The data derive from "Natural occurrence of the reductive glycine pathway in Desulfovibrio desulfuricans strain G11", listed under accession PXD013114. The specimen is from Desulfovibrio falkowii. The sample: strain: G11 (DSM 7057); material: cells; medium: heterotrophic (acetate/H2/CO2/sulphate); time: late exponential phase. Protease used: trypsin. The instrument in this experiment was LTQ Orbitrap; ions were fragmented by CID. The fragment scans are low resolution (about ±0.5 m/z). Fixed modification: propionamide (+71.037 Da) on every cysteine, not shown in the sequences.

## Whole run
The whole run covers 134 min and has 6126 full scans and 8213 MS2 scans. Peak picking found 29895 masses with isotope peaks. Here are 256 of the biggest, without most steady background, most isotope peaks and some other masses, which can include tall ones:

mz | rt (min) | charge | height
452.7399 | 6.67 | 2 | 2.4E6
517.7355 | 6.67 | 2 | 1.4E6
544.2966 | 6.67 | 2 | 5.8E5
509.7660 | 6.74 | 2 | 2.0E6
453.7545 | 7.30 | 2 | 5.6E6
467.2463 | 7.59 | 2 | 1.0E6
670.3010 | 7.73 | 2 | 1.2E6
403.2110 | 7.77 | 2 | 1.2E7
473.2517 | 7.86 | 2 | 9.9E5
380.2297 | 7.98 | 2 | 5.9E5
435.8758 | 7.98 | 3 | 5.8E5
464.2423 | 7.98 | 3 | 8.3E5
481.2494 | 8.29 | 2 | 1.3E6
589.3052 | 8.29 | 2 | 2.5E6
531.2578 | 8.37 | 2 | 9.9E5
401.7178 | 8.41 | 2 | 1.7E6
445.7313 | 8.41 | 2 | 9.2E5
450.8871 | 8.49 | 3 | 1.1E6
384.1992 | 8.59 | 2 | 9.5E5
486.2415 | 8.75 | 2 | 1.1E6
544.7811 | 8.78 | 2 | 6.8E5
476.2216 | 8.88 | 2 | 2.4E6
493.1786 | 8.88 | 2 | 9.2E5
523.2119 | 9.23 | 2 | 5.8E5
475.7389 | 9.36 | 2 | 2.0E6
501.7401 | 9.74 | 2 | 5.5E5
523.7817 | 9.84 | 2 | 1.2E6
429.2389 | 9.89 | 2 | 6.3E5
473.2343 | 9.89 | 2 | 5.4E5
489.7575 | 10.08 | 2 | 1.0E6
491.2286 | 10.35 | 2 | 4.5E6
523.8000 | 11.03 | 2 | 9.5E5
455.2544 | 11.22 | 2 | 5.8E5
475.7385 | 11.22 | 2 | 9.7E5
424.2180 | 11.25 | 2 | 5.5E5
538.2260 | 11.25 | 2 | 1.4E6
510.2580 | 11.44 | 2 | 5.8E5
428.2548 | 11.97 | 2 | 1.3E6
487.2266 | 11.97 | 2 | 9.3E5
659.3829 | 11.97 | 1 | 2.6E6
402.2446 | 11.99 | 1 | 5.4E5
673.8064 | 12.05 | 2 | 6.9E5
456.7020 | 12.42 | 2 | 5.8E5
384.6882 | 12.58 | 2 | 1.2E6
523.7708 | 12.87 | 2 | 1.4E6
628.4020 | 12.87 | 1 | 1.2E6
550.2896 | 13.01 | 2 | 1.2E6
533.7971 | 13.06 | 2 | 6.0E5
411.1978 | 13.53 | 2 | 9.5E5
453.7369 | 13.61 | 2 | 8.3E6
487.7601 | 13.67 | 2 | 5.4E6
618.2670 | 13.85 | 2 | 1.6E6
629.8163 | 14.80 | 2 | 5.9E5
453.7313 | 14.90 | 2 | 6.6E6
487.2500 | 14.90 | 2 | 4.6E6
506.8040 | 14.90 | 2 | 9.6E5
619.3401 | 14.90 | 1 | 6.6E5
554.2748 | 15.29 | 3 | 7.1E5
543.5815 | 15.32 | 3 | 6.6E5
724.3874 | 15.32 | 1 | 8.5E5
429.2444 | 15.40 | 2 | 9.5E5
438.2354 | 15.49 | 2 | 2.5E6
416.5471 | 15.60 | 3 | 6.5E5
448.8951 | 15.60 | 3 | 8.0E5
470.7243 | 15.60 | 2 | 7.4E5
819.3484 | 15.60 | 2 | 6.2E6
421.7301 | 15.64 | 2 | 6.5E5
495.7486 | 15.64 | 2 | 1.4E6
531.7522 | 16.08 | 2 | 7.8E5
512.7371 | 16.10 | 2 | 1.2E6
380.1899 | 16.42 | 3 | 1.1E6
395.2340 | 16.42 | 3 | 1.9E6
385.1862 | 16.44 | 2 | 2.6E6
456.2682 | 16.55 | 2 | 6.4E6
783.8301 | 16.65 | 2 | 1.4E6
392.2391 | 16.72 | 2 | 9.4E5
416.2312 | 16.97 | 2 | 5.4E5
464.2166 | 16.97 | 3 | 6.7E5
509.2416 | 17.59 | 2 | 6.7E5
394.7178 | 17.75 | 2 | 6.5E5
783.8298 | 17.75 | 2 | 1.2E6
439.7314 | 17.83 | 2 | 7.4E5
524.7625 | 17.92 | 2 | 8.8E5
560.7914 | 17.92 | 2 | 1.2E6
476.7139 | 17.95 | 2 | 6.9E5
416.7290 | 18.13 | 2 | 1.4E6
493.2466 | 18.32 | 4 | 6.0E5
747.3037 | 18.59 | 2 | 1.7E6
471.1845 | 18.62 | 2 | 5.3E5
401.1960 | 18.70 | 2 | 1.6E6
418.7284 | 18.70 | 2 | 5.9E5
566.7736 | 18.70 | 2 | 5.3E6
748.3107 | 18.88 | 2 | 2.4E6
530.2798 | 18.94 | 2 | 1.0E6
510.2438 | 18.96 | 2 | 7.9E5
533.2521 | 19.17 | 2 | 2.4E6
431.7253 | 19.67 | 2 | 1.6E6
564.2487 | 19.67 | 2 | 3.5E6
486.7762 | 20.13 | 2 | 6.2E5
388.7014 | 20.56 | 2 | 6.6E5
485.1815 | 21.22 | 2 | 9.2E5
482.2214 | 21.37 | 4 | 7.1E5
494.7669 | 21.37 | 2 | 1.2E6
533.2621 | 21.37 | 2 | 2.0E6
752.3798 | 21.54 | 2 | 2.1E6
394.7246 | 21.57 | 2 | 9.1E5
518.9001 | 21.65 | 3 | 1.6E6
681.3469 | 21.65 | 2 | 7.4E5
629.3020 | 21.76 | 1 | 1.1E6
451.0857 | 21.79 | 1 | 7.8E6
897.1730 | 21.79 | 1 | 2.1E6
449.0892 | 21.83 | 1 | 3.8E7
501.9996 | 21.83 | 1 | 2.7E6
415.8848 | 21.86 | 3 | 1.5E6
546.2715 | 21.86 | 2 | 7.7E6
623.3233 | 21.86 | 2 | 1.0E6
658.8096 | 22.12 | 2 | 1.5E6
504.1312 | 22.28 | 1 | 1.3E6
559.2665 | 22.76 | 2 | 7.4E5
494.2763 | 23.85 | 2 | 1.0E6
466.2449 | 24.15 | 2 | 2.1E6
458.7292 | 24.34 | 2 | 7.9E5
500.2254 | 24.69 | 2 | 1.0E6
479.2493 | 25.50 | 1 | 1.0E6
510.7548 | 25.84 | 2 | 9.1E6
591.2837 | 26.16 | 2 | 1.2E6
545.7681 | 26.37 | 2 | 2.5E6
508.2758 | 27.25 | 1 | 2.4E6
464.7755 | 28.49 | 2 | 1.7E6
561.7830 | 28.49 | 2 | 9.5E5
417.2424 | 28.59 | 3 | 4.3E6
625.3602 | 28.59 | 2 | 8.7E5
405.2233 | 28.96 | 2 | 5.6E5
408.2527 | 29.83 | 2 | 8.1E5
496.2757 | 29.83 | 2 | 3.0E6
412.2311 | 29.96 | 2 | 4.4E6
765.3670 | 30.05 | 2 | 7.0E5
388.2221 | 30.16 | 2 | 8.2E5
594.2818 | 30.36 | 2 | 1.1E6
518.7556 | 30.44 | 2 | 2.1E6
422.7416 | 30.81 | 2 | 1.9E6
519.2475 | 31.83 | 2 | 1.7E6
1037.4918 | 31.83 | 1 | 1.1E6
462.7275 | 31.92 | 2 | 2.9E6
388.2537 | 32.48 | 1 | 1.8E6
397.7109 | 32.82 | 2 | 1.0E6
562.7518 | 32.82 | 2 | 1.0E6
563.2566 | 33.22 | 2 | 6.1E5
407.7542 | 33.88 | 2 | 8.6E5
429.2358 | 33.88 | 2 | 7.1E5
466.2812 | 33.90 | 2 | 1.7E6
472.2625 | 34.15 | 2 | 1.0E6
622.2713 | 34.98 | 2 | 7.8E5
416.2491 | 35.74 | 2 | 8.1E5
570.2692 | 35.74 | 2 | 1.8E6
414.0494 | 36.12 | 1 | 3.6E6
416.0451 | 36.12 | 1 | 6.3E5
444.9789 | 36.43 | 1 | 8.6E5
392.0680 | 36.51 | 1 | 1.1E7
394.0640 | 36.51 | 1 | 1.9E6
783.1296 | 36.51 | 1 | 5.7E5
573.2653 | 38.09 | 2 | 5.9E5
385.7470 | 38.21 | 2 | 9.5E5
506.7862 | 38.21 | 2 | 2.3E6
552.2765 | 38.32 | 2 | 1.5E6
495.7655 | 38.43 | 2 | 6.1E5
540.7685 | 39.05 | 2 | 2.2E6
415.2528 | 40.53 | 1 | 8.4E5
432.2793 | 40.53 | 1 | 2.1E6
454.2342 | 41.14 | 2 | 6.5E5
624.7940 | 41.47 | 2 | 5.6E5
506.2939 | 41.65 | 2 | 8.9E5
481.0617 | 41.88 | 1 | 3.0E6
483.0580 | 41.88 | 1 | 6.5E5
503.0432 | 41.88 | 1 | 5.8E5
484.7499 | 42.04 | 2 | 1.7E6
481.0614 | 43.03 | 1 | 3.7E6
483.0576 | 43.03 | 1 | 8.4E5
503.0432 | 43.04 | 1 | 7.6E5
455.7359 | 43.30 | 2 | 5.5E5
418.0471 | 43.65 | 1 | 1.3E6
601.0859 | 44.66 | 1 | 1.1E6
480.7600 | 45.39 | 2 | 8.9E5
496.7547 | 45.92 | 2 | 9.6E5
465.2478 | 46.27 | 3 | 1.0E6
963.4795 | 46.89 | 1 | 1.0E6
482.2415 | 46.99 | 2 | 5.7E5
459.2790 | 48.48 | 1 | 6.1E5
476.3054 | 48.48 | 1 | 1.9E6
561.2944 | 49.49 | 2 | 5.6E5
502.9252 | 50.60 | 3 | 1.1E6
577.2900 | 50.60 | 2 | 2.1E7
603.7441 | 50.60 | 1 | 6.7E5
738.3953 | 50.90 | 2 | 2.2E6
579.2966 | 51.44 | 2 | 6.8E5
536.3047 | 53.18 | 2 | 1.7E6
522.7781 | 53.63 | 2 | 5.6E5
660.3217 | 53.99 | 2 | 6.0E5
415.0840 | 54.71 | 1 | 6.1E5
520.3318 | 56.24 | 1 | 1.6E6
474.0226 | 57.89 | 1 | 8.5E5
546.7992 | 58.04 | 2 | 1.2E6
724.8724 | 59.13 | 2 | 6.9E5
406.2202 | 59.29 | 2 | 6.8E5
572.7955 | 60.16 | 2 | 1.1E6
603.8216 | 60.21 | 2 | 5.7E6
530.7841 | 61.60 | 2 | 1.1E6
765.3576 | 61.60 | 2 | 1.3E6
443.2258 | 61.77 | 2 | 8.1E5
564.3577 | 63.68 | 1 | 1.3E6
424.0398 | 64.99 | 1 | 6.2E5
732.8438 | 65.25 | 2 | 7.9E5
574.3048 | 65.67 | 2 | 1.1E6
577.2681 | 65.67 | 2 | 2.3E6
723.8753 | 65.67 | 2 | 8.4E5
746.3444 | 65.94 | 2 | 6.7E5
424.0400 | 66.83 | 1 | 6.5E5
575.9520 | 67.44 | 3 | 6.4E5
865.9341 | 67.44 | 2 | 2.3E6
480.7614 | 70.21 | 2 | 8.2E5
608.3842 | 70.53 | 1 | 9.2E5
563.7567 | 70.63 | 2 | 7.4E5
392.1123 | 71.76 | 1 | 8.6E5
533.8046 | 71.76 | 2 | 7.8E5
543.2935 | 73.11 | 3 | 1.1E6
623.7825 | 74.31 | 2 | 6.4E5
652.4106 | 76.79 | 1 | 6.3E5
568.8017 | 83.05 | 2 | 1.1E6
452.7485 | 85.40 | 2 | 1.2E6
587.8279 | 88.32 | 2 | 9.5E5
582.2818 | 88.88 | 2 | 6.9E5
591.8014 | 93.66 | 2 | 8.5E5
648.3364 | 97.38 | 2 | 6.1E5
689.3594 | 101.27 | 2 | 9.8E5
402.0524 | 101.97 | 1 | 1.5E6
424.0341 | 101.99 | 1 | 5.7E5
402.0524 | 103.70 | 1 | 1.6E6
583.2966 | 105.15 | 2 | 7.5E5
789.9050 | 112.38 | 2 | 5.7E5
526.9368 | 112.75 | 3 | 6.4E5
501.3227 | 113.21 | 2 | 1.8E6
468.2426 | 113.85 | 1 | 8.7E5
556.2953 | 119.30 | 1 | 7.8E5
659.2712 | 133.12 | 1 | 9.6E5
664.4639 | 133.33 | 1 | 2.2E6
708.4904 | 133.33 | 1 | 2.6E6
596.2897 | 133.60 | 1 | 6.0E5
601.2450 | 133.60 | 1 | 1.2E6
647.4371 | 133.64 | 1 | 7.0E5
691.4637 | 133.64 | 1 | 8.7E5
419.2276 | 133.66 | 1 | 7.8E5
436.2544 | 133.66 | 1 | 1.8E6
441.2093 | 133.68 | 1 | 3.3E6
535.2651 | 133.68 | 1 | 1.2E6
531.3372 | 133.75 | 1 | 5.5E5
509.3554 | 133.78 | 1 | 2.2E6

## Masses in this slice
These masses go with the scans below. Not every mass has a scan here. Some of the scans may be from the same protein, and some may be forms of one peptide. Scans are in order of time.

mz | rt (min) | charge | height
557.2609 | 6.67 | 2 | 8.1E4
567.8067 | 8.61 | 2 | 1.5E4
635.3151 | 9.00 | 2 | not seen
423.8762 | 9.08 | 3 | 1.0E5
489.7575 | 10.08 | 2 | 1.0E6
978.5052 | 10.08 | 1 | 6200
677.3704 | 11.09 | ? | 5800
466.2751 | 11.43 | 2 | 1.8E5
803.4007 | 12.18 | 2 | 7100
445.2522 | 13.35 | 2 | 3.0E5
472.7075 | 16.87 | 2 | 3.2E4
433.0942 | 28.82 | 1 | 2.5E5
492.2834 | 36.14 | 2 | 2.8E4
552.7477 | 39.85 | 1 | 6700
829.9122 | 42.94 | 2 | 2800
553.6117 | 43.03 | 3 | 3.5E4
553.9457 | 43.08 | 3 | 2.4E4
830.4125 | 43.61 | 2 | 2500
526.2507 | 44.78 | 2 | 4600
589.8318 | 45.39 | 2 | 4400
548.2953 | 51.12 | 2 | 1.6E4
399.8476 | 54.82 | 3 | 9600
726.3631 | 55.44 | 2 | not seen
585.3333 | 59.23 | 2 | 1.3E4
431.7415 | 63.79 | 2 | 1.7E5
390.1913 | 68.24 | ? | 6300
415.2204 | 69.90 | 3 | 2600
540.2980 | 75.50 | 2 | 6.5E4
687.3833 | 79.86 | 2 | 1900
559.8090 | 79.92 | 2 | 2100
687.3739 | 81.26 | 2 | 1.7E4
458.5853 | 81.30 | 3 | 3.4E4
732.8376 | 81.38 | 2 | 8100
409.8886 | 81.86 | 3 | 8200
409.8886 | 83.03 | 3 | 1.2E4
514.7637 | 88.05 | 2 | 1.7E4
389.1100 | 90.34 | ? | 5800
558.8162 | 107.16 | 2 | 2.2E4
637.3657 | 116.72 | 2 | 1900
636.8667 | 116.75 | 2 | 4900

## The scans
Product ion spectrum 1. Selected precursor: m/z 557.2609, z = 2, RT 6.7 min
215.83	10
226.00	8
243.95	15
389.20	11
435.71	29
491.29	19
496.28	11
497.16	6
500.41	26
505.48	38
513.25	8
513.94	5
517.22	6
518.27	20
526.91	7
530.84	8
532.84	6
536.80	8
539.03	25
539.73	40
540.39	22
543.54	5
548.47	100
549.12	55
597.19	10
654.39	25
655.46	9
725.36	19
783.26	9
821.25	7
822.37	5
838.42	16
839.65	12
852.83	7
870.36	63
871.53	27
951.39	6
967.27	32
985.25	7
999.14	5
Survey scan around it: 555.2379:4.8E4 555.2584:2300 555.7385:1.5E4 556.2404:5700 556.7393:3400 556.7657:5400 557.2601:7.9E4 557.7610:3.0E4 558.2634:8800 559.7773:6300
ID: NESEHQIEK
Reliability: near certain, 99%
Peak labels:
mz,ion
389.20,y3
517.22,y4
654.39,y5
783.26,y6
870.36,y7
435.71,y7++
500.41,y8++
243.95,b2
597.19,b5
725.36,b6
838.42,b7
967.27,b8
491.29,y8-H2O++
226.00,b2-H2O
821.25,b7-NH3
548.47,prec-H2O++
549.12,prec-NH3++
655.46,y5 isotope
871.53,y7 isotope

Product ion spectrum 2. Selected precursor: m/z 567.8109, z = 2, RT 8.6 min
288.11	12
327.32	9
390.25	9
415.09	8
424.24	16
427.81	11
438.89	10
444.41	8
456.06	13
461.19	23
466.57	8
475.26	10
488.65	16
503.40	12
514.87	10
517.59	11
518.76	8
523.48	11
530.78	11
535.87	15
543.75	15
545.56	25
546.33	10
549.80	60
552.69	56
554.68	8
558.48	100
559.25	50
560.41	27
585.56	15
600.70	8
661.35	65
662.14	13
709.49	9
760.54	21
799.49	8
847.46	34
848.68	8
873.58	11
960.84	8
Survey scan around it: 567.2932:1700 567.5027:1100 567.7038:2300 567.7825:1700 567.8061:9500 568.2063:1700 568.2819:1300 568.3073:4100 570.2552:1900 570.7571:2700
ID: TGESVTVASKR
Reliability: near certain, 99%
Peak labels:
mz,ion
390.25,y3
461.19,y4
661.35,y6
760.54,y7
847.46,y8
424.24,y8++
488.65,y9++
288.11,b3
415.09,y8-H2O++
558.48,prec-H2O++

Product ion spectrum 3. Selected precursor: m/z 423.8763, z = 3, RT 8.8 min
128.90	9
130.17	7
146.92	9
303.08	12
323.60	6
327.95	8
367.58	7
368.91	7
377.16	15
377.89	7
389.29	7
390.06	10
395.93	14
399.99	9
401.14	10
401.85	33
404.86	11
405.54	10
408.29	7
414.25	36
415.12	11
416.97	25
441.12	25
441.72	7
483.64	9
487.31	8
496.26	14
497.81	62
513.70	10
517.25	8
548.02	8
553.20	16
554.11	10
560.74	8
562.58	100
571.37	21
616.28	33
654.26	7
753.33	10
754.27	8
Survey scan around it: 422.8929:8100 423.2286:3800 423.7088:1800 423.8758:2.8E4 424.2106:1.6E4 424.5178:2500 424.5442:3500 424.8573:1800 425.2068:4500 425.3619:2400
Relative to scan 1, the neutral mass is about 156.10 Da heavier. Recurring here: that scan's y3, y4 and y5. Moved by the same mass: scan 1's b2 to 399.99 (b3 here), b5 to 753.33 (b6 here).
ID: RNESEHQIEK
Reliability: near certain, 99%
Peak labels:
mz,ion
146.92,y1
389.29,y3
517.25,y4
654.26,y5
399.99,b3
487.31,b4
616.28,b5
753.33,b6
377.16,b6++
441.12,b7++
497.81,b8++
562.58,b9++
553.20,b9-H2O++
128.90,a1 or y1-H2O
327.95,y5++ or y8-H2O+++

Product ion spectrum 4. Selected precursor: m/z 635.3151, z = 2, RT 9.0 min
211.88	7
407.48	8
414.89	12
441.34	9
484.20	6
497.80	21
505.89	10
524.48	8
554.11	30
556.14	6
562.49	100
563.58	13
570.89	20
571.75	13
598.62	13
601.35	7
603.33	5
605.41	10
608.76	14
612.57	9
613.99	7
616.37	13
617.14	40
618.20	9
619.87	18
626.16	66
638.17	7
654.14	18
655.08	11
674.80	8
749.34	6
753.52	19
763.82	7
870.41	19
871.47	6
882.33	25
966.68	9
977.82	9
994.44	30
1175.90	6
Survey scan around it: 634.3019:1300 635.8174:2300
Same neutral mass as scan 3, at another charge and at about the same time. The peaks in common include scan 3's b5, b6, b7++, b8++, b9++ and y5.
ID: RNESEHQIEK
Reliability: near certain, 99%
Peak labels:
mz,ion
654.14,y5
870.41,y7
616.37,b5
753.52,b6
441.34,b7++
994.44,b8
497.80,b8++
562.49,b9++
626.16,prec-H2O++
871.47,y7 isotope

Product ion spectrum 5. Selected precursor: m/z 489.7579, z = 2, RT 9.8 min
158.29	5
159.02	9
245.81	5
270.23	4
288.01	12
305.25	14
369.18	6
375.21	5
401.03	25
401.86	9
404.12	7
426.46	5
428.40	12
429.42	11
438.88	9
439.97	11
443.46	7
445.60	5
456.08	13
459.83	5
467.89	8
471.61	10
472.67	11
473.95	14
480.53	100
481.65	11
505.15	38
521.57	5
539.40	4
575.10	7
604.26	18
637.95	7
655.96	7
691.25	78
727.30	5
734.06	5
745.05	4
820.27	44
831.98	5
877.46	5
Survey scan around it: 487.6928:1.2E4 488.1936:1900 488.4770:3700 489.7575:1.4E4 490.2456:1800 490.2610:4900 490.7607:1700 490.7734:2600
Relative to scan 2, the neutral mass is about 156.11 Da lighter. Recurring here: that scan's b3. Shifted by that mass: that scan's y4 to 305.25 (y3 here), y6 to 505.15 (y5 here), y7 to 604.26 (y6 here), y8 to 691.25 (y7 here).
ID: TGESVTVASK
Reliability: near certain, 99%
Peak labels:
mz,ion
305.25,y3
404.12,y4
505.15,y5
604.26,y6
691.25,y7
820.27,y8
877.46,y9
159.02,b2
288.01,b3
473.95,b5
575.10,b6
456.08,b5-H2O
727.30,b8-H2O
480.53,prec-H2O++

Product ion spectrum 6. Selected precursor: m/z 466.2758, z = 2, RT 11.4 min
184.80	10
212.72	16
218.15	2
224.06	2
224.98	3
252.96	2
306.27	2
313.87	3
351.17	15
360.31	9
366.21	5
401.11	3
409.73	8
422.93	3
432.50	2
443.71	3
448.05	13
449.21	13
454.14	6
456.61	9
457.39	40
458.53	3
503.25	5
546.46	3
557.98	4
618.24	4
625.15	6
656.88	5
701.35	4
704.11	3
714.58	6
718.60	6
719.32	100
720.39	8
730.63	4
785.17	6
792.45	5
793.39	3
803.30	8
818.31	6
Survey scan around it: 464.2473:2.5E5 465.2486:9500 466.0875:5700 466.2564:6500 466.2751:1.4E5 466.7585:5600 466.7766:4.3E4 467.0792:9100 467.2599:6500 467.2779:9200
ID: LVTDEVKK
Reliability: near certain, 99%
Peak labels:
mz,ion
503.25,y4
618.24,y5
719.32,y6
360.31,y6++
818.31,y7
409.73,y7++
785.17,b7
701.35,y6-H2O
351.17,y6-H2O++
184.80,a2
457.39,prec-H2O++
720.39,y6 isotope

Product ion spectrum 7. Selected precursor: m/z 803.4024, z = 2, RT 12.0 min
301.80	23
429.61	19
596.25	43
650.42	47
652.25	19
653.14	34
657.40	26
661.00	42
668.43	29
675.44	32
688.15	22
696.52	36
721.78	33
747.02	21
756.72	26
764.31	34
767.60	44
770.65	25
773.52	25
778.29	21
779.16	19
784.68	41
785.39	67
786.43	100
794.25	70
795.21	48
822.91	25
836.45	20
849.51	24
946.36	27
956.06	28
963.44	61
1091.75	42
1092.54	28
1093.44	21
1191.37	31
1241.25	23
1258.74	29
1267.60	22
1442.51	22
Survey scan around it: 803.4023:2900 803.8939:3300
ID: LTAEVENAKCQNSK
Reliability: near certain, 99%
Peak labels:
mz,ion
650.42,y5
778.29,y6
849.51,y7
963.44,y8
1191.37,y10
596.25,y10++
661.00,y11++
696.52,y12++
747.02,y13++
1258.74,b11
946.36,y8-NH3
1442.51,b13-NH3
794.25,prec-H2O++

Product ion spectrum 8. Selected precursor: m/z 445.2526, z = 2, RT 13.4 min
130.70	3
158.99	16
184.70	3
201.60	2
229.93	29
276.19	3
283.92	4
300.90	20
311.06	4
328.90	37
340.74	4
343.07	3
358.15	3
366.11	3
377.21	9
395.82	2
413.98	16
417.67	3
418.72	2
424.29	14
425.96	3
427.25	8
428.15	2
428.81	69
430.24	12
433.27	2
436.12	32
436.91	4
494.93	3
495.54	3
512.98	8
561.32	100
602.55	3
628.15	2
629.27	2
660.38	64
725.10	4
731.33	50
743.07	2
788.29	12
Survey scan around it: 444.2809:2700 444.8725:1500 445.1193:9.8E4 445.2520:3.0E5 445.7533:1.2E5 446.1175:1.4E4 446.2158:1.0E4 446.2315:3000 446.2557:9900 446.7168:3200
ID: TGAVLATEK
Reliability: near certain, 99%
Peak labels:
mz,ion
276.19,y2
377.21,y3
561.32,y5
660.38,y6
731.33,y7
366.11,y7++
788.29,y8
158.99,b2
229.93,b3
328.90,b4
430.24,y4-H2O
311.06,b4-H2O
424.29,b5-H2O
436.12,prec-H2O++

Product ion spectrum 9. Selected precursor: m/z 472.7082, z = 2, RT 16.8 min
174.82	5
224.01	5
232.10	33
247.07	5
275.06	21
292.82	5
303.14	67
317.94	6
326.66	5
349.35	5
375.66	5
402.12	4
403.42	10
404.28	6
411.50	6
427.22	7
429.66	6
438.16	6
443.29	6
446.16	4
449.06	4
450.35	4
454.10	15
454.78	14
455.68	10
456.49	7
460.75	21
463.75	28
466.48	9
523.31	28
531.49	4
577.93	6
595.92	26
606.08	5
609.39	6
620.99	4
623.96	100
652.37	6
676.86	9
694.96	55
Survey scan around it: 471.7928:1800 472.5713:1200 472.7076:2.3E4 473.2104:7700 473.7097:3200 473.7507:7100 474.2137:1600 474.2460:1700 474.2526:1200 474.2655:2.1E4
ID: EYEGYAGR
Reliability: near certain, 99%
Peak labels:
mz,ion
232.10,y2
303.14,y3
466.48,y4
523.31,y5
652.37,y6
275.06,b2-H2O
463.75,prec-H2O++

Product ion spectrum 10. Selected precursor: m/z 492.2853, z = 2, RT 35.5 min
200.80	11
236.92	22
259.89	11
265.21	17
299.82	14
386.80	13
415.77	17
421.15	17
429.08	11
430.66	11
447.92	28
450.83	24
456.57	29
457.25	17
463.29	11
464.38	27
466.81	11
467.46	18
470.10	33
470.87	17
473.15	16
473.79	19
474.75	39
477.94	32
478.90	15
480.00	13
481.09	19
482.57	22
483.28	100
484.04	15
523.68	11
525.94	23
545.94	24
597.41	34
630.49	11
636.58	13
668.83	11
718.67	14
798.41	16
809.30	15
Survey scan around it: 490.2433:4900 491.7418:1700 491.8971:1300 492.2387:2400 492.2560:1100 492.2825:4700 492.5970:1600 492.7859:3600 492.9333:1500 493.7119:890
ID: ANSNPVLLR
Reliability: likely, 65%
Peak labels:
mz,ion
597.41,y5
798.41,y7
809.30,b8
483.28,prec-H2O++

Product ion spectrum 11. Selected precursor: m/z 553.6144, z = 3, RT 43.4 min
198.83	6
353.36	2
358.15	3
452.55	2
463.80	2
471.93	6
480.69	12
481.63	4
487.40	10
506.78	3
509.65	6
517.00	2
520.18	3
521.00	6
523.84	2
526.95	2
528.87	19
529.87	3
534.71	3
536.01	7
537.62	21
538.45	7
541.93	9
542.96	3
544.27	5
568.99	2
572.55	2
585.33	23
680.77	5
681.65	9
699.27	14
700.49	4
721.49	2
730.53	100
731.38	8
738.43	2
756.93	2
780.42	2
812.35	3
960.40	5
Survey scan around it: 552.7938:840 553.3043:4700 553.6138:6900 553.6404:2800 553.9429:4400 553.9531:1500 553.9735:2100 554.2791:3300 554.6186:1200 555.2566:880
ID: GTHQNPPDLNPNNLK
Reliability: near certain, 99%
Peak labels:
mz,ion
585.33,y5
699.27,y6
812.35,y7
960.40,b9
480.69,b9++
537.62,b10++
756.93,b14++
520.18,b5-H2O
528.87,b10-H2O++ or y14-H2O+++

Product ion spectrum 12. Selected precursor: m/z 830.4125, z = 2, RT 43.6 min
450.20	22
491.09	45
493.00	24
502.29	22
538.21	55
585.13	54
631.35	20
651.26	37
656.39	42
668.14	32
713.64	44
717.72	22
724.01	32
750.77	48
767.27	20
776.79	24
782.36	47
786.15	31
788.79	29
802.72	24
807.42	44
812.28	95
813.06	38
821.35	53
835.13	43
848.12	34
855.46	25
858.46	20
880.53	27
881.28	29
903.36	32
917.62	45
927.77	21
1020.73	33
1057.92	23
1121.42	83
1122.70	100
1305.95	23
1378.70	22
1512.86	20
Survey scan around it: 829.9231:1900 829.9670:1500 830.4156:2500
ID: GTHQNPPDLNPNNLK as its M+1 isotope
Reliability: likely, 80%
Peak labels:
mz,ion
585.13,y5
812.28,y7
1121.42,y10
750.77,y13++
538.21,b5

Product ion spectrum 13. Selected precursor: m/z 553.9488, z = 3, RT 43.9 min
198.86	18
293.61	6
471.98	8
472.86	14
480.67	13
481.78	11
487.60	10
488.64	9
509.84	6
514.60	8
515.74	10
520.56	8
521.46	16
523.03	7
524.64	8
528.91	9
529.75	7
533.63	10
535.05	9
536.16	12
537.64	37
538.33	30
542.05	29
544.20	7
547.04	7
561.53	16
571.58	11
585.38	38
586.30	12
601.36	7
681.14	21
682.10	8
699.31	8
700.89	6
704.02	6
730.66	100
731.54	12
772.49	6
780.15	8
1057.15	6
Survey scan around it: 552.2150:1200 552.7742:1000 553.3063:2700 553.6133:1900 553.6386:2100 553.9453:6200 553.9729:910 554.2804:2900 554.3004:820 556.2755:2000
ID: GTHQNPPDLNPNNLK as its M+1 isotope
Reliability: very likely, 90%
Peak labels:
mz,ion
585.38,y5
699.31,y6
561.53,y10++
535.05,y14+++
538.33,b5
480.67,b9++
537.64,b10++
471.98,b9-H2O++
528.91,b10-H2O++ or y14-H2O+++

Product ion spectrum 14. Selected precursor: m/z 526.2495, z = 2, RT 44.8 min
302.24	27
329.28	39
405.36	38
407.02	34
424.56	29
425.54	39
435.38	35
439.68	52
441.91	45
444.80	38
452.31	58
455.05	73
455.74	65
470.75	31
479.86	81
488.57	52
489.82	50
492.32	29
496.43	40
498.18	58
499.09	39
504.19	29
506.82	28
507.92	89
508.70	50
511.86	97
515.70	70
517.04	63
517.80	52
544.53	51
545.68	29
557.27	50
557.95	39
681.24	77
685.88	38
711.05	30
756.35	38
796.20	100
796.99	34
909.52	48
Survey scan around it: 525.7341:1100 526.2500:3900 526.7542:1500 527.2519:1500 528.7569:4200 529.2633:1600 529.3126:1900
ID: AAIDANFCR
Reliability: near certain, 98%
Peak labels:
mz,ion
681.24,y5
796.20,y6
909.52,y7
517.04,prec-H2O++

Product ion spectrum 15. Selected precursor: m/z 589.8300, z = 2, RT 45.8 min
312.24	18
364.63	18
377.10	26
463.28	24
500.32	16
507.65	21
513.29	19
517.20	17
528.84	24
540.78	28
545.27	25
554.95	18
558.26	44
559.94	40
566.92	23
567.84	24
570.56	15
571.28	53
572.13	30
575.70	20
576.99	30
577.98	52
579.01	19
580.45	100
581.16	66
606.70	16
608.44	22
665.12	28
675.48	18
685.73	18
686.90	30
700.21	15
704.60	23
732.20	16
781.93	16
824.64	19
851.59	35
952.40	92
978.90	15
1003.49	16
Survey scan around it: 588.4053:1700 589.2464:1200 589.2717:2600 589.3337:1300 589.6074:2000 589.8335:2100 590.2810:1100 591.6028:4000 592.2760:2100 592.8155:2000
ID: PKTFLVDTTR as its M+1 isotope
Reliability: near certain, 99%
Peak labels:
mz,ion
377.10,y3
704.60,y6
851.59,y7
952.40,y8
1003.49,b9
570.56,b5-NH3
580.45,prec-H2O++

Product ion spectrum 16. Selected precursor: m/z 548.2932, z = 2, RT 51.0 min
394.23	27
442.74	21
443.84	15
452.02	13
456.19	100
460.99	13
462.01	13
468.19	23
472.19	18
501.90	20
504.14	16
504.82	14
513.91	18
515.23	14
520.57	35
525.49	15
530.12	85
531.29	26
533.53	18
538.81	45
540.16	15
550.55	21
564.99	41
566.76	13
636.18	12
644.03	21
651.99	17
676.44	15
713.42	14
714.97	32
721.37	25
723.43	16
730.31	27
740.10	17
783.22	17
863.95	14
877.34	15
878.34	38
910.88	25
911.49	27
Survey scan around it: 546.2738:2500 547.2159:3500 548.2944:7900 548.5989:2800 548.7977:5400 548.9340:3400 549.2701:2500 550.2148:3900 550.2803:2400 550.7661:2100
ID: ALQM[Oxidation]ALAYAK
Reliability: near certain, 99%
Peak labels:
mz,ion
452.02,y4
564.99,y5
636.18,y6
783.22,y7
911.49,y8
456.19,y8++
644.03,b6
714.97,b7
878.34,b8
538.81,prec-H2O++

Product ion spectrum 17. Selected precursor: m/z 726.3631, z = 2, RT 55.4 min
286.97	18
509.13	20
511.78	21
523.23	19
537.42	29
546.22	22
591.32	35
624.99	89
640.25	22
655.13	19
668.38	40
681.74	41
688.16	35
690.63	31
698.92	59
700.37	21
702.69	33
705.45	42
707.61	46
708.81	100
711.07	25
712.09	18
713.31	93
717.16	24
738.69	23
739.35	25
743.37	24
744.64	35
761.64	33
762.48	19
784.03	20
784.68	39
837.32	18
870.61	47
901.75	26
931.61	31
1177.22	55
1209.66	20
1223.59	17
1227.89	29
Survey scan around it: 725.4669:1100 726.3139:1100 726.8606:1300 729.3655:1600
ID: VEEYFAPQGGVAGK
Reliability: very likely, 90%
Peak labels:
mz,ion
713.31,y8
784.68,y9
931.61,y10
1223.59,y12
668.38,b5
739.35,b6
640.25,a5
717.16,prec-H2O++

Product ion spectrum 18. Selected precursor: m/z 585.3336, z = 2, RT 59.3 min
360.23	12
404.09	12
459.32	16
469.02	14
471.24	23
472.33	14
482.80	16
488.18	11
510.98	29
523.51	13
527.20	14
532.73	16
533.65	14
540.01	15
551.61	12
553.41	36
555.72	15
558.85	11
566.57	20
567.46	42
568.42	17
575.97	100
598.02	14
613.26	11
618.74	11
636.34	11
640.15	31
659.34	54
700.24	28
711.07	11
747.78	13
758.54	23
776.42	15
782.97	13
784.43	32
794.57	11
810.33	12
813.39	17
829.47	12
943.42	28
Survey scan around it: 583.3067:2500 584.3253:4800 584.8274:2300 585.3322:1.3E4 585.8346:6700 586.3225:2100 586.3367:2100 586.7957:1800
ID: LLNAVEAVNAR
Reliability: near certain, 99%
Peak labels:
mz,ion
360.23,y3
459.32,y4
659.34,y6
758.54,y7
829.47,y8
943.42,y9
640.15,b6
810.33,b8
575.97,prec-H2O++

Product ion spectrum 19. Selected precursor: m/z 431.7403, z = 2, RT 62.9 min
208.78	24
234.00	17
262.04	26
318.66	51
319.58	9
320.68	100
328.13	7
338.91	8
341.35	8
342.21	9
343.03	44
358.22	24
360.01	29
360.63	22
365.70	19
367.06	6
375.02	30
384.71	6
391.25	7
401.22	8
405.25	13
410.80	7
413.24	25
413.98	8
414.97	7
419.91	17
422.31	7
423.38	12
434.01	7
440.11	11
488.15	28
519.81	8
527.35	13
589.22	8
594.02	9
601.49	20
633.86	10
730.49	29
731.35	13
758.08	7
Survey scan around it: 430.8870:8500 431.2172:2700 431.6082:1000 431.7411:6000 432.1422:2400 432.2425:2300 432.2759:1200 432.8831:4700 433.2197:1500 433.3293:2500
ID: NFILEAR
Reliability: likely, 80%
Peak labels:
mz,ion
262.04,b2
234.00,a2
589.22,a5
375.02,y3 or b3
488.15,y4 or b4

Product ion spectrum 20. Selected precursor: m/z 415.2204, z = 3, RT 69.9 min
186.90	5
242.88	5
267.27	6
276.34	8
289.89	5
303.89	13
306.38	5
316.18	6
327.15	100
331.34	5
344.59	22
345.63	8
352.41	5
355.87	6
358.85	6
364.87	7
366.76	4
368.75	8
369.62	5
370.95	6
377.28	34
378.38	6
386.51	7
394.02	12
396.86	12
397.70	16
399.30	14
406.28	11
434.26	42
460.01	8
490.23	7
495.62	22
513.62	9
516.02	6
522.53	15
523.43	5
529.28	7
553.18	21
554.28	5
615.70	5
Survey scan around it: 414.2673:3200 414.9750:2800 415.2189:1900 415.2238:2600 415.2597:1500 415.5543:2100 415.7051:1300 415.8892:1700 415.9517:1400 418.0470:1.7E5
ID: AKYPM[Oxidation]FLTTR
Reliability: near certain, 99%
Peak labels:
mz,ion
377.28,y3
490.23,y4
460.01,b4
434.26,b7++
378.38,y3 isotope

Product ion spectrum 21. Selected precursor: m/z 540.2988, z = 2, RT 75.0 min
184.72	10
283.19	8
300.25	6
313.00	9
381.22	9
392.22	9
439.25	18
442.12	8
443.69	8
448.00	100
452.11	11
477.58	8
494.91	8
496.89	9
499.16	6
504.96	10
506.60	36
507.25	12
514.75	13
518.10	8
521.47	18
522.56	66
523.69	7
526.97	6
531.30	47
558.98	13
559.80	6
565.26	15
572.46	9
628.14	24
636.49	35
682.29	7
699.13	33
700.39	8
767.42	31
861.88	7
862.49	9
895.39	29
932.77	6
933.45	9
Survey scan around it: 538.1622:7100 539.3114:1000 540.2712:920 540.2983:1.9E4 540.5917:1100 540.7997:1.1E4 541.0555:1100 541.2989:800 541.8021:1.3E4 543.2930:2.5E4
Against scan 16, the neutral mass is about 15.99 Da lighter. The peaks in common include that scan's y4, y5 and y6. Moved by the same mass: scan 16's b6 to 628.14, b7 to 699.13, b8 to 862.49, y7 to 767.42, y8 to 895.39.
ID: ALQMALAYAK
Reliability: near certain, 99%
Peak labels:
mz,ion
381.22,y3
452.11,y4
565.26,y5
283.19,y5++
636.49,y6
767.42,y7
895.39,y8
448.00,y8++
504.96,y9++
313.00,b3
628.14,b6
699.13,b7
862.49,b8
933.45,b9
682.29,b7-NH3
531.30,prec-H2O++

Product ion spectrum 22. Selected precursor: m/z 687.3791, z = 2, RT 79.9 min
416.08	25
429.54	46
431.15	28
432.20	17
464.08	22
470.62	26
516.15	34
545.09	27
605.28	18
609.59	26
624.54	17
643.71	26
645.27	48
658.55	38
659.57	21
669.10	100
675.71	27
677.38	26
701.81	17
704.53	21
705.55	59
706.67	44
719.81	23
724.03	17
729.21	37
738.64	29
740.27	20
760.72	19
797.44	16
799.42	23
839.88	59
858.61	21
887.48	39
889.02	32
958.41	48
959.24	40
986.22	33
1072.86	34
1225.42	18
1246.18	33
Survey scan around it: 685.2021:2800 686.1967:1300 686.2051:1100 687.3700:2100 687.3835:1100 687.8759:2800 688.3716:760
ID: CKLAELEGALQK
Reliability: very likely, 90%
Peak labels:
mz,ion
516.15,y5
645.27,y6
887.48,y8
958.41,y9
416.08,b3
729.21,b6
986.22,b9
740.27,y7-H2O
470.62,y9-H2O++

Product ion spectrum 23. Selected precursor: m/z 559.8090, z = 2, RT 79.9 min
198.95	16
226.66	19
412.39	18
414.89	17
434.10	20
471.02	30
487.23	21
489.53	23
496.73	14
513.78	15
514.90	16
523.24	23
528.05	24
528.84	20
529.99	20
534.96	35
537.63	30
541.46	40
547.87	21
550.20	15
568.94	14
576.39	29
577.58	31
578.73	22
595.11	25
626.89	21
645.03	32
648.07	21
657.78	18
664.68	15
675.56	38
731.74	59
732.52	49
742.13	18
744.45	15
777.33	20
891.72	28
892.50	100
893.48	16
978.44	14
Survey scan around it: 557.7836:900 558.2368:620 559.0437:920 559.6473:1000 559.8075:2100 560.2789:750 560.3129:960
ID: ILDELTLCK
Reliability: near certain, 99%
Peak labels:
mz,ion
434.10,y3
534.96,y4
648.07,y5
777.33,y6
892.50,y7
471.02,b4
198.95,a2
893.48,y7 isotope

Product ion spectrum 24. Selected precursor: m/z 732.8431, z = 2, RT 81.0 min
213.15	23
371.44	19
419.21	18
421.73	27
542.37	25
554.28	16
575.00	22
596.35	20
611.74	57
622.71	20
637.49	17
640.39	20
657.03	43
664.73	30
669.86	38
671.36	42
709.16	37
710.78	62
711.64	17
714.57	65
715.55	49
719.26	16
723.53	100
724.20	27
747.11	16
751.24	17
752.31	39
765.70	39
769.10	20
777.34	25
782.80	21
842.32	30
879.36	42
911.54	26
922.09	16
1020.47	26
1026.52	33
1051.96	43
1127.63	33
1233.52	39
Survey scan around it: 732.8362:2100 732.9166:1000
ID: SSYTDQLQFYGR
Reliability: near certain, 99%
Peak labels:
mz,ion
542.37,y4
911.54,y7
1026.52,y8
1127.63,y9
554.28,b5
1233.52,b10
777.34,b7-H2O
723.53,prec-H2O++

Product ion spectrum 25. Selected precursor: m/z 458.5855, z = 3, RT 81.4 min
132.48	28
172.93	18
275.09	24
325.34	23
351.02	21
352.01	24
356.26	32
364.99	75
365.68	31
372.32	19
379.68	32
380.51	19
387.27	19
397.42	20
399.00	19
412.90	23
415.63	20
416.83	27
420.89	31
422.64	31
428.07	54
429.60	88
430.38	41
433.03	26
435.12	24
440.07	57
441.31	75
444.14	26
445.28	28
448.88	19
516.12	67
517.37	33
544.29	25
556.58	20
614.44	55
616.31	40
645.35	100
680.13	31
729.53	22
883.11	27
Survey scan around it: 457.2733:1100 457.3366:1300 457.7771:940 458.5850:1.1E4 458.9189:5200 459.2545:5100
The same neutral mass as scan 22, at another charge. Recurring here: scan 22's b6, y5 and y6.
ID: CKLAELEGALQK
Reliability: near certain, 99%
Peak labels:
mz,ion
275.09,y2
516.12,y5
645.35,y6
379.68,y7++
444.14,y8++
616.31,b5
729.53,b6
364.99,b6++
429.60,b7++
614.44,b11++
441.31,y4-H2O
420.89,b7-H2O++

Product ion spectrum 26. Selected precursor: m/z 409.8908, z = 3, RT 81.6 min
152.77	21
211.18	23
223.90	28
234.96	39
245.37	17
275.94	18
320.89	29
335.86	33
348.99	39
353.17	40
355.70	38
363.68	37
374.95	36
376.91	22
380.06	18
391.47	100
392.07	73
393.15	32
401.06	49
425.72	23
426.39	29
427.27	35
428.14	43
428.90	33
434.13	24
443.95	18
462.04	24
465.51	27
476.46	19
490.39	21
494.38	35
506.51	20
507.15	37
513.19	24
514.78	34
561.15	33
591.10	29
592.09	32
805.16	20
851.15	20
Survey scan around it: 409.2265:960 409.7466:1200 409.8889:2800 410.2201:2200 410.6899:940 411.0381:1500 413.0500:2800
ID: AKYPMFLTTR
Reliability: very likely, 95%
Peak labels:
mz,ion
275.94,y2
490.39,y4
514.78,y8++
591.10,b5
426.39,b7++

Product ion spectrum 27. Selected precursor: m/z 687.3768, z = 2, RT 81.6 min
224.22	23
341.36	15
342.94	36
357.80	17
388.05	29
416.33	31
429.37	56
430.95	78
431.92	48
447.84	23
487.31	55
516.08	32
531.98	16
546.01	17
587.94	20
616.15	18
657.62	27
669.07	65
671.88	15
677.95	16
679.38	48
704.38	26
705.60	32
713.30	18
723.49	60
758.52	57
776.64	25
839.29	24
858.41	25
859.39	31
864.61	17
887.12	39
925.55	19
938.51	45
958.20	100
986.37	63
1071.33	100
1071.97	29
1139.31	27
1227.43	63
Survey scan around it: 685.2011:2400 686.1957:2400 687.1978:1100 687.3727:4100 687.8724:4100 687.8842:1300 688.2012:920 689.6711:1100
Same precursor as scan 22, but 2 min later. Shared peaks include scan 22's b9, y5, y8 and y9.
ID: CKLAELEGALQK
Reliability: near certain, 99%
Peak labels:
mz,ion
516.08,y5
758.52,y7
887.12,y8
958.20,y9
1071.33,y10
487.31,b4
616.15,b5
858.41,b7
986.37,b9
1227.43,b11
587.94,a5
388.05,y3 or a3
677.95,prec-H2O++

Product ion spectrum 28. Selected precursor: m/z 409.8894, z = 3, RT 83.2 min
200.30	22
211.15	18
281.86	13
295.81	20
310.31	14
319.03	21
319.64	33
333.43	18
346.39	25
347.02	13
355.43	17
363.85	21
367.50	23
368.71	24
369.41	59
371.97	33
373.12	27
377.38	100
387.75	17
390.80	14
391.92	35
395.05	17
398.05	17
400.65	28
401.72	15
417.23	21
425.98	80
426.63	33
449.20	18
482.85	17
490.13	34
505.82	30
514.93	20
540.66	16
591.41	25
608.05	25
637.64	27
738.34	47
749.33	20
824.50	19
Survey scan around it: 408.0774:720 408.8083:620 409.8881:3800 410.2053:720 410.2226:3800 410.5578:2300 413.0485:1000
The same precursor as scan 26, but 2 min later. The peaks in common include scan 26's b5, b7++, y4 and y8++.
ID: AKYPMFLTTR
Reliability: very likely, 90%
Peak labels:
mz,ion
377.38,y3
490.13,y4
637.64,y5
319.64,y5++
514.93,y8++
200.30,b2
591.41,b5
738.34,b6
426.63,b7++
346.39,b3-NH3

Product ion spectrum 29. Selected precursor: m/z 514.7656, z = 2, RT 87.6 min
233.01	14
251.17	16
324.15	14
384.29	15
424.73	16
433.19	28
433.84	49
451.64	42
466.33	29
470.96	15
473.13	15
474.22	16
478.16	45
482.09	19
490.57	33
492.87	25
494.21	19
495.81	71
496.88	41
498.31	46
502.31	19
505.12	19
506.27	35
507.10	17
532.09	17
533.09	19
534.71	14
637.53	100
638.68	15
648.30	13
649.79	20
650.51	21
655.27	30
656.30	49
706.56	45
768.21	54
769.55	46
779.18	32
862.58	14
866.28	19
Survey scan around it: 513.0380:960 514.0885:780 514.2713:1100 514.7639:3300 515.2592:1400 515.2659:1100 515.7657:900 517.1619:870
ID: YPMFLTTR
Reliability: likely, 65%
Peak labels:
mz,ion
490.57,y4
637.53,y5
638.68,y5 isotope

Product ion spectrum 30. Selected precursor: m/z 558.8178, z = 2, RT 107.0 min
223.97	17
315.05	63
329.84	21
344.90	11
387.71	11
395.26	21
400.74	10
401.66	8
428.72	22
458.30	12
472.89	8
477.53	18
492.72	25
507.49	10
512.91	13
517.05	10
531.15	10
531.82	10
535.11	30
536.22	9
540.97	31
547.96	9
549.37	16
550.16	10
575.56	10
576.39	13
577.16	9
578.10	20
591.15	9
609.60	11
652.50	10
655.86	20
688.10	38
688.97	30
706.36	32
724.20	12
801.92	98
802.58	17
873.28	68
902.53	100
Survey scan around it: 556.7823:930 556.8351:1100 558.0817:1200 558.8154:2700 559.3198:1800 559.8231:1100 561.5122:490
ID: DVDVFLIAPK
Reliability: near certain, 99%
Peak labels:
mz,ion
315.05,y3
540.97,y5
688.10,y6
902.53,y8
329.84,b3
873.28,b8

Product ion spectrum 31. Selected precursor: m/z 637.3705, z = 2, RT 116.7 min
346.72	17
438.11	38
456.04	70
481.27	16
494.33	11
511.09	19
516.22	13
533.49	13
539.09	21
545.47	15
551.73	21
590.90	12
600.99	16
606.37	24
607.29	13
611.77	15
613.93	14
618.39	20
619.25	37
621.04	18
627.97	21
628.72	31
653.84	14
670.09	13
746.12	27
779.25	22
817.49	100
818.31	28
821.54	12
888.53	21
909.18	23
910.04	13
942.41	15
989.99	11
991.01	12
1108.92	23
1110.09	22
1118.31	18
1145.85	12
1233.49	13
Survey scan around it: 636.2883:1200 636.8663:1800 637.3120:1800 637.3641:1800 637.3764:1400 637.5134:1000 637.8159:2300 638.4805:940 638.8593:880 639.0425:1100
ID: GLLTAPLLFDGR as its M+1 isotope
Reliability: near certain, 99%
Peak labels:
mz,ion
346.72,y3
817.49,y7
888.53,y8
551.73,y10++
456.04,b5
779.25,b8
438.11,b5-H2O
627.97,prec-H2O++
628.72,prec-NH3++
818.31,y7 isotope

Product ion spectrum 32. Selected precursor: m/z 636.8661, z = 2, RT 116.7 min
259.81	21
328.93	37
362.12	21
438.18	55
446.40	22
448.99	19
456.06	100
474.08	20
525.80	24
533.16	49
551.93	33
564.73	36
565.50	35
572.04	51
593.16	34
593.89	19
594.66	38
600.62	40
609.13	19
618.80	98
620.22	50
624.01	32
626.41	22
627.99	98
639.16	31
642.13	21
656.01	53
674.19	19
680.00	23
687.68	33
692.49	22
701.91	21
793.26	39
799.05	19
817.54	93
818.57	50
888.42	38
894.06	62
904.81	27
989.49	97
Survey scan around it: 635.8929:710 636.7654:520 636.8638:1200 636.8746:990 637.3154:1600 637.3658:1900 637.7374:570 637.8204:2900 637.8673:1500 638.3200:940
ID: GLLTAPLLFDGR
Reliability: toss-up, 40%
Peak labels:
mz,ion
817.54,y7
888.42,y8
989.49,y9
551.93,y10++
456.06,b5
438.18,b5-H2O
627.99,prec-H2O++
818.57,y7 isotope

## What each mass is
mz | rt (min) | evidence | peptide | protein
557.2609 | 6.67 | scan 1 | NESEHQIEK | ilvC
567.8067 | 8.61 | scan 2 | TGESVTVASKR | HU family DNA-binding protein (A0ABQ0E542)
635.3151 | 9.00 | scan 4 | RNESEHQIEK | ilvC
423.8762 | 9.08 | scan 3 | RNESEHQIEK | ilvC
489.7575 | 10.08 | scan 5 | TGESVTVASK | HU family DNA-binding protein (A0ABQ0E542)
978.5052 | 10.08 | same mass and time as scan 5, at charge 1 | TGESVTVASK | HU family DNA-binding protein (A0ABQ0E542)
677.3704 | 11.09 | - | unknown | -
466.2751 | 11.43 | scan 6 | LVTDEVKK | ilvC
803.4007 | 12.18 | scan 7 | LTAEVENAKCQNSK | -
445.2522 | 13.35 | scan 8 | TGAVLATEK | Formate dehydrogenase 2 subunit beta (Cytochrome c-553) (A0ABQ0EA46)
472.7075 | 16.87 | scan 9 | EYEGYAGR | HU family DNA-binding protein (A0ABQ0E542)
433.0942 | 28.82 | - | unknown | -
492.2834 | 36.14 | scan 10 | ANSNPVLLR (uncertain) | lysA, if the peptide is right
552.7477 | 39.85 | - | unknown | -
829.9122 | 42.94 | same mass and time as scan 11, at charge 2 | GTHQNPPDLNPNNLK | Formate dehydrogenase 2 subunit beta (Cytochrome c-553) (A0ABQ0EA46)
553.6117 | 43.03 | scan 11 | GTHQNPPDLNPNNLK | Formate dehydrogenase 2 subunit beta (Cytochrome c-553) (A0ABQ0EA46)
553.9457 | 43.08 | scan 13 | GTHQNPPDLNPNNLK as its M+1 isotope | Formate dehydrogenase 2 subunit beta (Cytochrome c-553) (A0ABQ0EA46)
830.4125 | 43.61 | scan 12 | GTHQNPPDLNPNNLK as its M+1 isotope (uncertain) | Formate dehydrogenase 2 subunit beta (Cytochrome c-553) (A0ABQ0EA46), if the peptide is right
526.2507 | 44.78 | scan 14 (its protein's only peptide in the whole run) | AAIDANFCR | Aminotransferase (A0ABQ0ED75) (rests on one peptide)
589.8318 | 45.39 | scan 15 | PKTFLVDTTR as its M+1 isotope | Formate dehydrogenase 2 subunit beta (Cytochrome c-553) (A0ABQ0EA46)
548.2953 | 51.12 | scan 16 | ALQM[Oxidation]ALAYAK | ilvC
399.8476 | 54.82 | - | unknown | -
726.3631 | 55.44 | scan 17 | VEEYFAPQGGVAGK | UDP-glucose 6-dehydrogenase (A0ABQ0E7N0)
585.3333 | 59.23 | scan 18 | LLNAVEAVNAR | UDP-glucose 6-dehydrogenase (A0ABQ0E7N0)
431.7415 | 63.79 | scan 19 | NFILEAR (uncertain) | ilvC, if the peptide is right
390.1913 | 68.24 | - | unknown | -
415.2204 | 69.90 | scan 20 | AKYPM[Oxidation]FLTTR | ilvC
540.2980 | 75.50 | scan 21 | ALQMALAYAK | ilvC
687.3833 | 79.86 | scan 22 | CKLAELEGALQK | -
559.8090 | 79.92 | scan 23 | ILDELTLCK | -
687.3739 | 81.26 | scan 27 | CKLAELEGALQK | -
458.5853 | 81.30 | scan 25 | CKLAELEGALQK | -
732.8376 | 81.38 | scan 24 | SSYTDQLQFYGR | lysA
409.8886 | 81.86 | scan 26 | AKYPMFLTTR | ilvC
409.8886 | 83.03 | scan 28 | AKYPMFLTTR | ilvC
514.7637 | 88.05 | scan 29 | YPMFLTTR (uncertain) | ilvC, if the peptide is right
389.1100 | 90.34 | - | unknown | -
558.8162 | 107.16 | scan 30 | DVDVFLIAPK | ilvC
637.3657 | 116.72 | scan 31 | GLLTAPLLFDGR as its M+1 isotope | UDP-glucose 6-dehydrogenase (A0ABQ0E7N0)
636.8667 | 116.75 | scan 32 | GLLTAPLLFDGR (only a guess) | UDP-glucose 6-dehydrogenase (A0ABQ0E7N0), if the peptide is right

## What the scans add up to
- Scans 1, 3, 4, 6, 16, 20, 21, 26, 28 and 30: 6 peptides of Ketol-acid reductoisomerase (NADP(+)) (ilvC, A0ABQ0E4Z3). These scans cover residues 121-130, 160-169, 265-272 and 296-315 of its 333 residues. Scans 19 and 29 may belong here too.
- Scans 2, 5 and 9: 3 peptides of HU family DNA-binding protein (Defa_02500, A0ABQ0E542). These scans cover residues 54-61 and 65-75 of its 91 residues.
- Scans 8, 11, 13 and 15: 3 peptides of Formate dehydrogenase 2 subunit beta (Cytochrome c-553) (Defa_21280, A0ABQ0EA46). These scans cover residues 2-11, 37-51 and 100-108 of its 219 residues. Scan 12 may belong here too.
- Scans 17, 18 and 31: 3 peptides of UDP-glucose 6-dehydrogenase (Defa_12430, A0ABQ0E7N0). These scans cover residues 287-297, 306-319 and 410-421 of its 444 residues. Scan 32 may belong here too.